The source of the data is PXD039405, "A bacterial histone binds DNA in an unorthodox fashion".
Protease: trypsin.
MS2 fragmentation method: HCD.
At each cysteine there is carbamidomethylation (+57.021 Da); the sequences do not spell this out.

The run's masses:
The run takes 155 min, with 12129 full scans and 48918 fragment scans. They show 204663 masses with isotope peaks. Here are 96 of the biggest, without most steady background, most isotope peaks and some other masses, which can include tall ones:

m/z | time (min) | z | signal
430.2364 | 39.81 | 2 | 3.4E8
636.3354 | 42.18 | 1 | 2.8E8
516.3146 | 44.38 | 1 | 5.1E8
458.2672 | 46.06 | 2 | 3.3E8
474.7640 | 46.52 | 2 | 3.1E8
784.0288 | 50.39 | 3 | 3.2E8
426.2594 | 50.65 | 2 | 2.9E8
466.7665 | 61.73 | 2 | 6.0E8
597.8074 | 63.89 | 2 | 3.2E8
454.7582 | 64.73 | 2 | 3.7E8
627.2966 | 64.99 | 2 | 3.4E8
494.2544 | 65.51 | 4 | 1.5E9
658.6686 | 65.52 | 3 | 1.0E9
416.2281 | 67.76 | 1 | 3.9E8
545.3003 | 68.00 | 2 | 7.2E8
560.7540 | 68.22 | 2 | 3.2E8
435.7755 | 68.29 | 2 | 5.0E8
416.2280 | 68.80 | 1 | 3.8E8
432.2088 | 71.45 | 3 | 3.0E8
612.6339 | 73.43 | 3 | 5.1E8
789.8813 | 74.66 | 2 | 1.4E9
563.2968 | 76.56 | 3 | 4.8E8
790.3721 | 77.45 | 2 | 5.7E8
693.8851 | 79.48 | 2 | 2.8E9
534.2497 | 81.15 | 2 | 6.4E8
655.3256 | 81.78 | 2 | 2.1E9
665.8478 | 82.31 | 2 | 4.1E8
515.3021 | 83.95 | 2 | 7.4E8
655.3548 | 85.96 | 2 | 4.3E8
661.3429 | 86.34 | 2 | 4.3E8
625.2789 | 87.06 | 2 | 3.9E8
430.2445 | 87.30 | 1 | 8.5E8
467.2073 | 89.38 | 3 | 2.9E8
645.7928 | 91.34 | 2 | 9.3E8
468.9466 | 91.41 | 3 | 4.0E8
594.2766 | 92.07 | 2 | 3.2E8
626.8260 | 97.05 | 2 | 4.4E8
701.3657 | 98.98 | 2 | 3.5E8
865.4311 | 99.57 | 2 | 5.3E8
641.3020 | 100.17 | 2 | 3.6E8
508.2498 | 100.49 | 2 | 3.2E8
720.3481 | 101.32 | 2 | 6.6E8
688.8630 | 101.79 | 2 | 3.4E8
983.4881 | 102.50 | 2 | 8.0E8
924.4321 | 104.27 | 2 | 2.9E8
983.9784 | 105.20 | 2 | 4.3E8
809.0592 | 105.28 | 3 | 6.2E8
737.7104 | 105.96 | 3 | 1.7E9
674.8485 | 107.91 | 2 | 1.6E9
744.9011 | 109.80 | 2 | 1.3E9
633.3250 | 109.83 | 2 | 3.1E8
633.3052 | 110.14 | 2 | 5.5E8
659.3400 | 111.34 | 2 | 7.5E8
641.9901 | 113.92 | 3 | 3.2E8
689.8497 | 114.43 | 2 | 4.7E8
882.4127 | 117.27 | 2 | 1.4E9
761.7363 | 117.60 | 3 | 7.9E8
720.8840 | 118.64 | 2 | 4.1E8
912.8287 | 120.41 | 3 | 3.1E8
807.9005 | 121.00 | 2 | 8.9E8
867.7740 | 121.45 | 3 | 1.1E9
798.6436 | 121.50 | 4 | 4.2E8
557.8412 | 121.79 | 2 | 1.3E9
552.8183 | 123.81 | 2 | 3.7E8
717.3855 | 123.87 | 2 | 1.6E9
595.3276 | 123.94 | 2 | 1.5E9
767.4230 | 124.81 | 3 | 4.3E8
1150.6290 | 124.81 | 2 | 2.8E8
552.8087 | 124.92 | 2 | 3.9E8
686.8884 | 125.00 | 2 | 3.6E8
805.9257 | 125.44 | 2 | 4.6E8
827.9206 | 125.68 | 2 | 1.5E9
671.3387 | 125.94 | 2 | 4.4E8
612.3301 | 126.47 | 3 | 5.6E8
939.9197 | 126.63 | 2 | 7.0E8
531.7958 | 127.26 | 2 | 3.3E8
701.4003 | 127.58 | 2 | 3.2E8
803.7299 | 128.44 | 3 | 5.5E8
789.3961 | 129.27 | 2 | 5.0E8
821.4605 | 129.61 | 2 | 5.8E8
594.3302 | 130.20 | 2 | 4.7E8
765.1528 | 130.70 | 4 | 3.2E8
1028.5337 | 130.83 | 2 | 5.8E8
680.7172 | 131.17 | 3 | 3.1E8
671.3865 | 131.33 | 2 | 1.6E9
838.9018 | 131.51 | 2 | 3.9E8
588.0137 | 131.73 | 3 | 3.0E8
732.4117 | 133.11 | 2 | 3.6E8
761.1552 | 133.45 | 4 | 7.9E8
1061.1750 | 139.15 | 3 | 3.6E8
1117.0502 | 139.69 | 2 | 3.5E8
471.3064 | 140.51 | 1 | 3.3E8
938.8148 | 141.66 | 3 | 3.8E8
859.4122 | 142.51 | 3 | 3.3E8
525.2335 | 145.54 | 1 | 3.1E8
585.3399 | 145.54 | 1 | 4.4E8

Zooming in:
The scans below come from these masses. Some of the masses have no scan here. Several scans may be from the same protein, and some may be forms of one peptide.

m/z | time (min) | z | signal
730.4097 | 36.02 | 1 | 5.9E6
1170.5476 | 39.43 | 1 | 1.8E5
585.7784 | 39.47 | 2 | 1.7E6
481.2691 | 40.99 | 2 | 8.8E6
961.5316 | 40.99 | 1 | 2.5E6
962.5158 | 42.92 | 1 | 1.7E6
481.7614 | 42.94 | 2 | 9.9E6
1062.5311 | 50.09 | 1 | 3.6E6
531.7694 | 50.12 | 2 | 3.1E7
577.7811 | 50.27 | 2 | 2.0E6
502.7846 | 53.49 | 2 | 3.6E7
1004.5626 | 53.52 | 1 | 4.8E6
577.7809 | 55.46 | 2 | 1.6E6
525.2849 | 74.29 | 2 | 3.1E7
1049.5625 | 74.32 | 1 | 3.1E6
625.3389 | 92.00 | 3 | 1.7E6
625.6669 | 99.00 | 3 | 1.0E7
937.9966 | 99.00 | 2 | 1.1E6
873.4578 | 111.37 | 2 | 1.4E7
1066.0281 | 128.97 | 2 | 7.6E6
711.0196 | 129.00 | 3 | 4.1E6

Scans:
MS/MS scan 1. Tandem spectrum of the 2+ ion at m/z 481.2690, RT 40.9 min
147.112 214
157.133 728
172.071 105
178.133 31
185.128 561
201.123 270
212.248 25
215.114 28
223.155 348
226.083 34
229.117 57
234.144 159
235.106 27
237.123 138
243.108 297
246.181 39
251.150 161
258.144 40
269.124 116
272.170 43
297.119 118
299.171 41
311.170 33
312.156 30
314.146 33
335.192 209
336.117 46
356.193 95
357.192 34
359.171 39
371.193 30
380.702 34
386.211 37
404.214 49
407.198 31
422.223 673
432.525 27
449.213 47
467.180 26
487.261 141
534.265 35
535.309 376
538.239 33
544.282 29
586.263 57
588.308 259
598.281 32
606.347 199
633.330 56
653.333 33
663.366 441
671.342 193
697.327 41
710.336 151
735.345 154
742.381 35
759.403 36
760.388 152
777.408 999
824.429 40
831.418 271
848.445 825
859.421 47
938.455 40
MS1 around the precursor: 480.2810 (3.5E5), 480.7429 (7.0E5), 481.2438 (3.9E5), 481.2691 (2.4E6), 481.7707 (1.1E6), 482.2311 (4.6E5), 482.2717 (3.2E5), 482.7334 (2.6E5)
Peak annotations:
147.112 → y1
234.144 → y2
335.192 → y3
422.223 → y4
535.309 → y5
606.347 → y6
663.366 → y7
777.408 → y8
848.445 → y9
185.128 → b2
299.171 → b3
356.193 → b4
404.214 → y4-H2O
759.403 → y8-H2O
760.388 → y8-NH3
831.418 → y9-NH3
157.133 → a2
172.071 → internal NG
201.123 → internal IS
243.108 → internal ANG
314.146 → internal ANGA
Proposed sequence: IANGAISTSK
Confidence in the match: 99%
Protein: Cell wall surface anchor family protein (Bd2872, Q6MJA9)
Probably co-isolated: DLM(+15.99)TTNPR [z=2] - b2 229.117, y2 272.170, y3 386.211, y4 487.261, y5 588.308, y6 735.345

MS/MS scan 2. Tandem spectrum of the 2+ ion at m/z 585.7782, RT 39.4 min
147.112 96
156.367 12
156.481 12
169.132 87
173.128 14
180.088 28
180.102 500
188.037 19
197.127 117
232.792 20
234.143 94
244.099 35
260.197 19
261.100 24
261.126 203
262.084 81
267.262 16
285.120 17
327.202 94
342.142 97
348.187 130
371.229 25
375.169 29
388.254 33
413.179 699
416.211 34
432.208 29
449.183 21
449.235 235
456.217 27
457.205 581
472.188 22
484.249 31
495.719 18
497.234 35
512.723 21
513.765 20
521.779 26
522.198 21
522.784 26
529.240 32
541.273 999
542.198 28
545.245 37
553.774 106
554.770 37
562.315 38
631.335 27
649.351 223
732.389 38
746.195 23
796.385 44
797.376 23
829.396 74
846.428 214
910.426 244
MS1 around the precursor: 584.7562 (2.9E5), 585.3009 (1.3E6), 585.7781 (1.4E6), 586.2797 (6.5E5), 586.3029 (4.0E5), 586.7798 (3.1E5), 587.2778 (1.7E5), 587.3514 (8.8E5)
Peak annotations:
147.112 → y1
234.143 → y2
348.187 → y3
449.235 → y4
562.315 → y5
649.351 → y6
796.385 → y7
910.426 → y8
529.240 → y9(2+)
261.126 → b2
375.169 → b3
522.198 → b4
432.208 → y4-NH3
631.335 → y6-H2O
732.389 → y7-CH4SO
846.428 → y8-CH4SO
497.234 → y9-CH4SO(2+)
197.127 → b2-CH4SO
553.774 → prec-CH4SO(2+)
416.211 → internal SITN
Proposed sequence: LM(+15.99)NM(+15.99)SITNSK
Confidence in the match: 99%
Protein: Cell wall surface anchor family protein (Bd2872, Q6MJA9)

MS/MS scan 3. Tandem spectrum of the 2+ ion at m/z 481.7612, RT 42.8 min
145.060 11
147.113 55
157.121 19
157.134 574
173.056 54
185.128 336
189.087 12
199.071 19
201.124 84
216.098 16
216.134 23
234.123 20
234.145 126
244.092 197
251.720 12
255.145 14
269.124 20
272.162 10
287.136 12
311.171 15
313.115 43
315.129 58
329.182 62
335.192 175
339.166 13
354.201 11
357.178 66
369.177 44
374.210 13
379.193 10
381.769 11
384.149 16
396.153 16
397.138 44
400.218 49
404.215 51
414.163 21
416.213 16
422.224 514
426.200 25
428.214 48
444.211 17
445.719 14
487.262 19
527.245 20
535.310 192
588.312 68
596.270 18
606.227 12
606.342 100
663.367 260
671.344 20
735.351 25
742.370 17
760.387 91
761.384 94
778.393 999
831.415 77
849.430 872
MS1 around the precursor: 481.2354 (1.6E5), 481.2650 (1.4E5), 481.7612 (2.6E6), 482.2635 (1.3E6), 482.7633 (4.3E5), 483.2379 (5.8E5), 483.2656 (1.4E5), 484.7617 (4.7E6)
Against scan 1, the neutral mass is about 0.98 Da heavier. Recurring here: that scan's b2, y1, y2, y3, y4, y5, y6 and y7. Shifted by that mass: that scan's b4 to 357.178, y8 to 778.393, y9 to 849.430.
Peak annotations:
147.113 → y1
234.145 → y2
335.192 → y3
422.224 → y4
535.310 → y5
606.342 → y6
663.367 → y7
778.393 → y8
849.430 → y9
185.128 → b2
357.178 → b4
428.214 → b5
216.134 → y2-H2O
404.215 → y4-H2O
760.387 → y8-H2O
831.415 → y9-H2O
416.213 → y9-H2O(2+)
339.166 → b4-H2O
157.134 → a2
272.162 → a3
329.182 → a4
400.218 → a5
145.060 → internal N(+0.98)G-CO
173.056 → internal N(+0.98)G
189.087 → internal ST
201.124 → internal IS
244.092 → internal AN(+0.98)G
315.129 → internal AN(+0.98)GA
Proposed sequence: IAN(+0.98)GAISTSK
Confidence in the match: 99%
Protein: Cell wall surface anchor family protein (Bd2872, Q6MJA9)

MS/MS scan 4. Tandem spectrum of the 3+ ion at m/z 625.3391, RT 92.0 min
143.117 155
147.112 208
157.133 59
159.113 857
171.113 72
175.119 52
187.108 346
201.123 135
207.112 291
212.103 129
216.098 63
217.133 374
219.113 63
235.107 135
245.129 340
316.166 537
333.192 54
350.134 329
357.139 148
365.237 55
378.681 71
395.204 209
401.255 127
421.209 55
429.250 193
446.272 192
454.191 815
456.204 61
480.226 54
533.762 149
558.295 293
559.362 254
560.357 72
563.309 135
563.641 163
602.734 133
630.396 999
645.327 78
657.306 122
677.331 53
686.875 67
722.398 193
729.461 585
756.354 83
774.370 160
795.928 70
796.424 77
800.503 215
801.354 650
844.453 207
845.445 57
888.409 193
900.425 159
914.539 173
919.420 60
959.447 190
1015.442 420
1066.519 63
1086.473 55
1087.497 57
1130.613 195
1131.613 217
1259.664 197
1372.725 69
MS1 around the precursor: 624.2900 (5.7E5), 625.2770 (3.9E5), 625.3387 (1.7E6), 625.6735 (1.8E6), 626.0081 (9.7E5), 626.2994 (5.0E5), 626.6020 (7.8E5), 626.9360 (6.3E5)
Peak annotations:
147.112 → y1
446.272 → y4
559.362 → y5
630.396 → y6
729.461 → y7
365.237 → y7(2+)
800.503 → y8
914.539 → y9
1130.613 → y11
1259.664 → y12
1372.725 → y13
686.875 → y13(2+)
722.398 → y14(2+)
795.928 → y15(2+)
844.453 → y16(2+)
563.309 → y16(3+)
187.108 → b2
429.250 → y4-NH3
159.113 → a2
316.166 → internal PFA
558.295 → internal PFALE
645.327 → internal PFALES
563.641 → y16(3+)+i
796.424 → y15(2+)+i
1131.613 → y11+i
Proposed sequence: SVPFALESENAVALNGKK
Confidence in the match: 99%
Protein: Cell wall surface anchor family protein (Bd2872, Q6MJA9)
Probably co-isolated: YADVGSFDYGR [z=2] - y1 175.119, b2 235.107, b3 350.134, y3 395.204, y7 801.354, y8 900.425, y9 1015.442

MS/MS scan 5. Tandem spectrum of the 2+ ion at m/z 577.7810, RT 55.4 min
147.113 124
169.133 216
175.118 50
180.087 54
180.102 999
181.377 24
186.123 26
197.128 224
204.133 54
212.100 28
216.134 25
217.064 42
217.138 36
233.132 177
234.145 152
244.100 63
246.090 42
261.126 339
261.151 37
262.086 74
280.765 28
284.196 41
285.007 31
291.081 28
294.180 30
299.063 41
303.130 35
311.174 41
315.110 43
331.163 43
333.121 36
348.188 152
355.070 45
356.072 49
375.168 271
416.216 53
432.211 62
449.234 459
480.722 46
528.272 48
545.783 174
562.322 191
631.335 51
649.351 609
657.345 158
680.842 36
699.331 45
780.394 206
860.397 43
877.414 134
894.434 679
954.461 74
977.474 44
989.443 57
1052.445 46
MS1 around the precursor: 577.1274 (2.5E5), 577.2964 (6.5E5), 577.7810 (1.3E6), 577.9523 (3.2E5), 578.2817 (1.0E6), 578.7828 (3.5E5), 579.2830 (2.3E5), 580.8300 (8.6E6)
Against scan 2, the neutral mass is about 15.99 Da lighter. Recurring here: scan 2's b2, b3, y1, y2, y3, y4, y5 and y6. Moved by the same mass: that scan's y7 to 780.394, y8 to 894.434.
Peak annotations:
147.113 → y1
234.145 → y2
348.188 → y3
449.234 → y4
562.322 → y5
649.351 → y6
780.394 → y7
894.434 → y8
261.126 → b2
375.168 → b3
216.134 → y2-H2O
331.163 → y3-NH3
432.211 → y4-NH3
631.335 → y6-H2O
877.414 → y8-NH3
977.474 → y9-CH4SO
197.128 → b2-CH4SO
311.174 → b3-CH4SO
233.132 → a2
545.783 → prec-CH4SO(2+)
246.090 → internal NM
262.086 → internal M(+15.99)N
303.130 → internal TNS
315.110 → internal NMS-H2O
333.121 → internal NMS
416.216 → internal SITN
Proposed sequence: LM(+15.99)NMSITNSK
Confidence in the match: 99%
Protein: Cell wall surface anchor family protein (Bd2872, Q6MJA9)

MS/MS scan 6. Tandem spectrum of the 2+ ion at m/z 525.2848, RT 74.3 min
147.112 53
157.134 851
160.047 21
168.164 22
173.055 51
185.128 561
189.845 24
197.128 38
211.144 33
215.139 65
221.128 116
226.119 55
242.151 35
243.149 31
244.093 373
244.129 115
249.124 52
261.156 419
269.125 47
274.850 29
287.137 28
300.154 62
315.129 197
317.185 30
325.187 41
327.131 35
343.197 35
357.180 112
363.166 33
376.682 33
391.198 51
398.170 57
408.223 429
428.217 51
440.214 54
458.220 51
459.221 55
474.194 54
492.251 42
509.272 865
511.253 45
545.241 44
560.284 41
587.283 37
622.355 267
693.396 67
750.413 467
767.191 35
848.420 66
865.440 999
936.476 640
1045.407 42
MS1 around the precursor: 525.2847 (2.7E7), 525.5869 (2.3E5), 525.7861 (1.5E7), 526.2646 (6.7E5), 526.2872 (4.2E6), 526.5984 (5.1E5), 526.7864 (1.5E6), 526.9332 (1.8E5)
Peak annotations:
147.112 → y1
261.156 → y2
408.223 → y3
509.272 → y4
622.355 → y5
693.396 → y6
750.413 → y7
865.440 → y8
936.476 → y9
185.128 → b2
300.154 → b3
357.180 → b4
428.217 → b5
244.129 → y2-NH3
391.198 → y3-NH3
492.251 → y4-NH3
848.420 → y8-NH3
157.134 → a2
173.055 → internal DG
197.128 → internal IT-H2O
215.139 → internal IT
221.128 → internal TF-CO
242.151 → internal GAI
244.093 → internal ADG
249.124 → internal TF
315.129 → internal ADGA
343.197 → internal GAIT
363.166 → internal TFN
Proposed sequence: IADGAITFNK
Confidence in the match: 99%
Protein: Cell wall surface anchor family protein (Bd2872, Q6MJA9)

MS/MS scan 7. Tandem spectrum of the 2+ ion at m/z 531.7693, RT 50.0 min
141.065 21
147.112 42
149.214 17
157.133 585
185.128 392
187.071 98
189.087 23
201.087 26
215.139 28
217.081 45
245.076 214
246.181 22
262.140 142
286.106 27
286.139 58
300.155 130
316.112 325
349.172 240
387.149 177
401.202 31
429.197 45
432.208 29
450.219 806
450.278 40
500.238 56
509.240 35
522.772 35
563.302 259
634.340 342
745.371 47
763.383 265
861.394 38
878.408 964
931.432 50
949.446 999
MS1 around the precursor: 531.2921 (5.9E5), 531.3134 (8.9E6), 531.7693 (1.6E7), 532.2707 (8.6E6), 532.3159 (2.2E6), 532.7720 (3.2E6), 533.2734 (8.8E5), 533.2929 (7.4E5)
Peak annotations:
147.112 → y1
262.140 → y2
349.172 → y3
450.219 → y4
563.302 → y5
634.340 → y6
763.383 → y7
878.408 → y8
949.446 → y9
185.128 → b2
300.155 → b3
429.197 → b4
500.238 → b5
432.208 → y4-H2O
745.371 → y7-H2O
931.432 → y9-H2O
157.133 → a2
401.202 → a4
187.071 → internal AD
189.087 → internal TS
201.087 → internal EA
215.139 → internal IT
217.081 → internal DE-CO
245.076 → internal DE
316.112 → internal ADE
387.149 → internal ADEA
Proposed sequence: IADEAITSDK
Confidence in the match: 99%
Protein: Cell wall surface anchor family protein (Bd2872, Q6MJA9)

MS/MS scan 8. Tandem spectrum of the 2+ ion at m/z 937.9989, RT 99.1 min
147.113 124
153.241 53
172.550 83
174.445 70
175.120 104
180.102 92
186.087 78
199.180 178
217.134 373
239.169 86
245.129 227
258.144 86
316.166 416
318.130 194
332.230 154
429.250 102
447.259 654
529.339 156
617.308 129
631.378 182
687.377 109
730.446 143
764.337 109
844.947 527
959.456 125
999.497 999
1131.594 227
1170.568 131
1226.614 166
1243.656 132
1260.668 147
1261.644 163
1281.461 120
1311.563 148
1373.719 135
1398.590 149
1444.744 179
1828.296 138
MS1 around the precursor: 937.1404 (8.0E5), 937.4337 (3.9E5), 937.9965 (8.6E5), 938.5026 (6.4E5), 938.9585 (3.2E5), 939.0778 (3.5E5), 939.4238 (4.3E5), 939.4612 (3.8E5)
Relative to scan 4, this peptide measures about 0.99 Da heavier. Shared peaks include that scan's y1. Shifted by that mass: scan 4's y4 to 447.259, y6 to 631.378, y7 to 730.446, y11 to 1131.594, y12 to 1260.668.
Peak annotations:
147.113 → y1
332.230 → y3
447.259 → y4
631.378 → y6
730.446 → y7
1131.594 → y11
1260.668 → y12
1373.719 → y13
687.377 → y13(2+)
1444.744 → y14
844.947 → y16(2+)
1226.614 → b12-H2O
316.166 → internal PFA
429.250 → internal PFAL
Proposed sequence: SVPFALESENAVALN(+0.98)GKK
Confidence in the match: 98%
Protein: Cell wall surface anchor family protein (Bd2872, Q6MJA9)

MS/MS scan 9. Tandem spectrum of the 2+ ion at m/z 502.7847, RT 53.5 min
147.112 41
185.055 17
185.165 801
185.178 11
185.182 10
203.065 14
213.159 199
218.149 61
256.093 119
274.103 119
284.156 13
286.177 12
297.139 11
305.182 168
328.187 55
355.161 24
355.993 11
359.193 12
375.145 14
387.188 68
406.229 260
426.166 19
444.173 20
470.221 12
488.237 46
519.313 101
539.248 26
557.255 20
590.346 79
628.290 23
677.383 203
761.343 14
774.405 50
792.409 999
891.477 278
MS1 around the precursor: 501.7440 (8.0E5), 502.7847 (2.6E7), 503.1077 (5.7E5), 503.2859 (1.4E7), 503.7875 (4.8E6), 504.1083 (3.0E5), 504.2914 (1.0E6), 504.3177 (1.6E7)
Peak annotations:
147.112 → y1
218.149 → y2
305.182 → y3
406.229 → y4
519.313 → y5
590.346 → y6
677.383 → y7
792.409 → y8
891.477 → y9
213.159 → b2
328.187 → b3
774.405 → y8-H2O
185.165 → a2
185.055 → internal DS-H2O
203.065 → internal DS
256.093 → internal DSA-H2O
274.103 → internal DSA
286.177 → internal AIT
387.188 → internal DSAI
Proposed sequence: IVDSAITSAK
Confidence in the match: 99%
Protein: Cell wall surface anchor family protein (Bd2872, Q6MJA9)

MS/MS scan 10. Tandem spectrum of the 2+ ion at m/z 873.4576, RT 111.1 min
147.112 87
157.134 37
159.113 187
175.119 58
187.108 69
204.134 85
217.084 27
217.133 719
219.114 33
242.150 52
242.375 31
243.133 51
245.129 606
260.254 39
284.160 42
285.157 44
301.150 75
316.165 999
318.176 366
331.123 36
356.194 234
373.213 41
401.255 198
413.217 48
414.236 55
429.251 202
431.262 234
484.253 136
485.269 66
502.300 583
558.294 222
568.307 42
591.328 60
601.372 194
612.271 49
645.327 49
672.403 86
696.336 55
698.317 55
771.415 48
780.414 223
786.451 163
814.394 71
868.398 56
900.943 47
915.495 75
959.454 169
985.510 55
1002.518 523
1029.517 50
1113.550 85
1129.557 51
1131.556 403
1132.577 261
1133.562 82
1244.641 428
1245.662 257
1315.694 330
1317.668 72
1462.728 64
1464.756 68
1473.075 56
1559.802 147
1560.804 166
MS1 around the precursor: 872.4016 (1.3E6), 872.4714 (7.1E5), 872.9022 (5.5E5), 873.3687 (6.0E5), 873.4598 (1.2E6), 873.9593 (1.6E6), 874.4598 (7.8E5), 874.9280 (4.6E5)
Compared with scan 4, the neutral mass is about 128.09 Da lighter. Recurring here: scan 4's b2 and y1. Moved by the same mass: scan 4's y4 to 318.176 (y3 here), y5 to 431.262 (y4 here), y6 to 502.300 (y5 here), y7 to 601.372 (y6 here), y8 to 672.403 (y7 here).
Peak annotations:
147.112 → y1
204.134 → y2
318.176 → y3
431.262 → y4
502.300 → y5
601.372 → y6
672.403 → y7
786.451 → y8
915.495 → y9
1002.518 → y10
1131.556 → y11
1244.641 → y12
1315.694 → y13
1462.728 → y14
1559.802 → y15
780.414 → y15(2+)
187.108 → b2
284.160 → b3
301.150 → y3-NH3
414.236 → y4-NH3
485.269 → y5-NH3
985.510 → y10-NH3
1113.550 → y11-H2O
771.415 → y15-H2O(2+)
413.217 → b4-H2O
484.253 → b5-H2O
159.113 → a2
217.133 → internal PF-CO
219.114 → internal FA
242.150 → internal AVA
243.133 → internal LE
245.129 → internal PF
285.157 → internal NAV
316.165 → internal PFA
331.123 → internal SEN
356.194 → internal NAVA
429.251 → internal PFAL
558.294 → internal PFALE
645.327 → internal PFALES
1560.804 → y15+i
Proposed sequence: SVPFALESENAVALNGK
Confidence in the match: 99%
Protein: Cell wall surface anchor family protein (Bd2872, Q6MJA9)

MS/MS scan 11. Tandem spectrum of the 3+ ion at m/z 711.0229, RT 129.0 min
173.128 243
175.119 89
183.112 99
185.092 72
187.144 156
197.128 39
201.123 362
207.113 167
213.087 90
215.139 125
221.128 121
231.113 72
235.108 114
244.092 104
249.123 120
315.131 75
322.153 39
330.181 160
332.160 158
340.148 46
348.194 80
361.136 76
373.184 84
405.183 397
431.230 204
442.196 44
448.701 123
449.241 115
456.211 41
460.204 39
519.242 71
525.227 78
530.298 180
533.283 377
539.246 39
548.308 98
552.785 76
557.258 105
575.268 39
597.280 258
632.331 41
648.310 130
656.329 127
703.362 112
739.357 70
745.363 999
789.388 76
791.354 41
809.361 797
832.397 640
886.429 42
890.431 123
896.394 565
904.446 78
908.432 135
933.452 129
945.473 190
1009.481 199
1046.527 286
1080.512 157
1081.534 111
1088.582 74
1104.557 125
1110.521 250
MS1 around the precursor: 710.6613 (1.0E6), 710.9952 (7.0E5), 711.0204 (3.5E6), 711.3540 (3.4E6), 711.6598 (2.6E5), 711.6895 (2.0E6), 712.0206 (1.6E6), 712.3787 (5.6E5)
Peak annotations:
175.119 → y1
322.153 → y2
597.280 → y4
809.361 → y6
405.183 → y6(2+)
896.394 → y7
448.701 → y7(2+)
1009.481 → y8
1110.521 → y9
201.123 → b2
348.194 → b3
449.241 → b4
548.308 → b5
908.432 → b9
533.283 → y4-CH4SO
648.310 → y5-CH4SO
745.363 → y6-CH4SO
791.354 → y6-H2O
373.184 → y6-CH4SO(2+)
832.397 → y7-CH4SO
945.473 → y8-CH4SO
1046.527 → y9-CH4SO
183.112 → b2-H2O
330.181 → b3-H2O
431.230 → b4-H2O
530.298 → b5-H2O
789.388 → b8-H2O
890.431 → b9-H2O
1104.557 → b11-H2O
173.128 → a2
185.092 → internal SP
187.144 → internal TI-CO
197.128 → internal TI-H2O
213.087 → internal PD
215.139 → internal TI
221.128 → internal TF-CO
231.113 → internal TF-H2O
249.123 → internal TF
361.136 → internal GSDT
Proposed sequence: VTFTVGSDTITLSPDFQM(+15.99)R
Confidence in the match: 90%
Protein: Cell wall surface anchor family protein (Bd2872, Q6MJA9)

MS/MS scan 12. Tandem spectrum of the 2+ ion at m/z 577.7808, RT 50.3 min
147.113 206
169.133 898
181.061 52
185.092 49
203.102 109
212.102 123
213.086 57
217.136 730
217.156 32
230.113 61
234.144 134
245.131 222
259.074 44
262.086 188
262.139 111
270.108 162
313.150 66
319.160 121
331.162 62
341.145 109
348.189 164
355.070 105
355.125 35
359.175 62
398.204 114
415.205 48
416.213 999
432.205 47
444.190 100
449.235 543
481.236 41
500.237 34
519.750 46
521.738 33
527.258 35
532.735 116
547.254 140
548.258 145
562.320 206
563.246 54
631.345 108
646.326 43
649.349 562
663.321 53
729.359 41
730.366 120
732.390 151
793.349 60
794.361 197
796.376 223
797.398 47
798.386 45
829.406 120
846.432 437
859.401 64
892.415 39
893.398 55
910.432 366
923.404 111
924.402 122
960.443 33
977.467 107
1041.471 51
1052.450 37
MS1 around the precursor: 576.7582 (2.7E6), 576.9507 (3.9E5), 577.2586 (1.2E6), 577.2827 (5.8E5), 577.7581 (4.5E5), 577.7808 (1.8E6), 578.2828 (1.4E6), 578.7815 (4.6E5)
Same precursor as scan 5, but 5 min earlier. A modification may sit on another residue here, which would move the fragments between the two sites. Recurring here: that scan's y1, y2, y3, y4, y5 and y6.
Peak annotations:
147.113 → y1
234.144 → y2
348.189 → y3
449.235 → y4
562.320 → y5
649.349 → y6
796.376 → y7
910.432 → y8
1041.471 → y9
245.131 → b2
359.175 → b3
331.162 → y3-NH3
432.205 → y4-NH3
631.345 → y6-H2O
732.390 → y7-CH4SO
846.432 → y8-CH4SO
892.415 → y8-H2O
893.398 → y8-NH3
977.467 → y9-CH4SO
217.136 → a2
416.213 → internal SITN
Proposed sequence: LMNM(+15.99)SITNSK
Confidence in the match: 99%
Protein: Cell wall surface anchor family protein (Bd2872, Q6MJA9)

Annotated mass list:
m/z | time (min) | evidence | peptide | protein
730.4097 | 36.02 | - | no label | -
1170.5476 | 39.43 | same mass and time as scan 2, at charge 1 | LM(+15.99)NM(+15.99)SITNSK | Cell wall surface anchor family protein (Q6MJA9)
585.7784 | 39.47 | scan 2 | LM(+15.99)NM(+15.99)SITNSK | Cell wall surface anchor family protein (Q6MJA9)
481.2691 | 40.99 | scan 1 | IANGAISTSK | Cell wall surface anchor family protein (Q6MJA9)
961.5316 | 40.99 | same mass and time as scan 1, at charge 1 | IANGAISTSK | Cell wall surface anchor family protein (Q6MJA9)
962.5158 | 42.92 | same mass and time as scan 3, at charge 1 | IAN(+0.98)GAISTSK | Cell wall surface anchor family protein (Q6MJA9)
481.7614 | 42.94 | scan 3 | IAN(+0.98)GAISTSK | Cell wall surface anchor family protein (Q6MJA9)
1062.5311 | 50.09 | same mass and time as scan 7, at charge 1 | IADEAITSDK | Cell wall surface anchor family protein (Q6MJA9)
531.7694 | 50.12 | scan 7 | IADEAITSDK | Cell wall surface anchor family protein (Q6MJA9)
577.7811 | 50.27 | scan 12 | LMNM(+15.99)SITNSK | Cell wall surface anchor family protein (Q6MJA9)
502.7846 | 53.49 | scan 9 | IVDSAITSAK | Cell wall surface anchor family protein (Q6MJA9)
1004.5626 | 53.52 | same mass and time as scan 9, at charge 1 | IVDSAITSAK | Cell wall surface anchor family protein (Q6MJA9)
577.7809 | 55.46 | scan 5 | LM(+15.99)NMSITNSK | Cell wall surface anchor family protein (Q6MJA9)
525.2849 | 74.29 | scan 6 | IADGAITFNK | Cell wall surface anchor family protein (Q6MJA9)
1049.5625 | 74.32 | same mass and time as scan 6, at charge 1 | IADGAITFNK | Cell wall surface anchor family protein (Q6MJA9)
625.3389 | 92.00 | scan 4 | SVPFALESENAVALNGKK | Cell wall surface anchor family protein (Q6MJA9)
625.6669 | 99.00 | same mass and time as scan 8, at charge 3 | SVPFALESENAVALN(+0.98)GKK | Cell wall surface anchor family protein (Q6MJA9)
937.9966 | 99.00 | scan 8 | SVPFALESENAVALN(+0.98)GKK | Cell wall surface anchor family protein (Q6MJA9)
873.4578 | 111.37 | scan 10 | SVPFALESENAVALNGK | Cell wall surface anchor family protein (Q6MJA9)
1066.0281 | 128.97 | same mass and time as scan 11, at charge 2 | VTFTVGSDTITLSPDFQM(+15.99)R | Cell wall surface anchor family protein (Q6MJA9)
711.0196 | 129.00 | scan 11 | VTFTVGSDTITLSPDFQM(+15.99)R | Cell wall surface anchor family protein (Q6MJA9)

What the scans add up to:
- Scans 1, 2, 3, 4, 5, 6, 7, 8, 9, 10, 11 and 12: 8 peptides of Cell wall surface anchor family protein (Bd2872, Q6MJA9). These scans cover residues 142-178 and 302-351 of its 626 residues.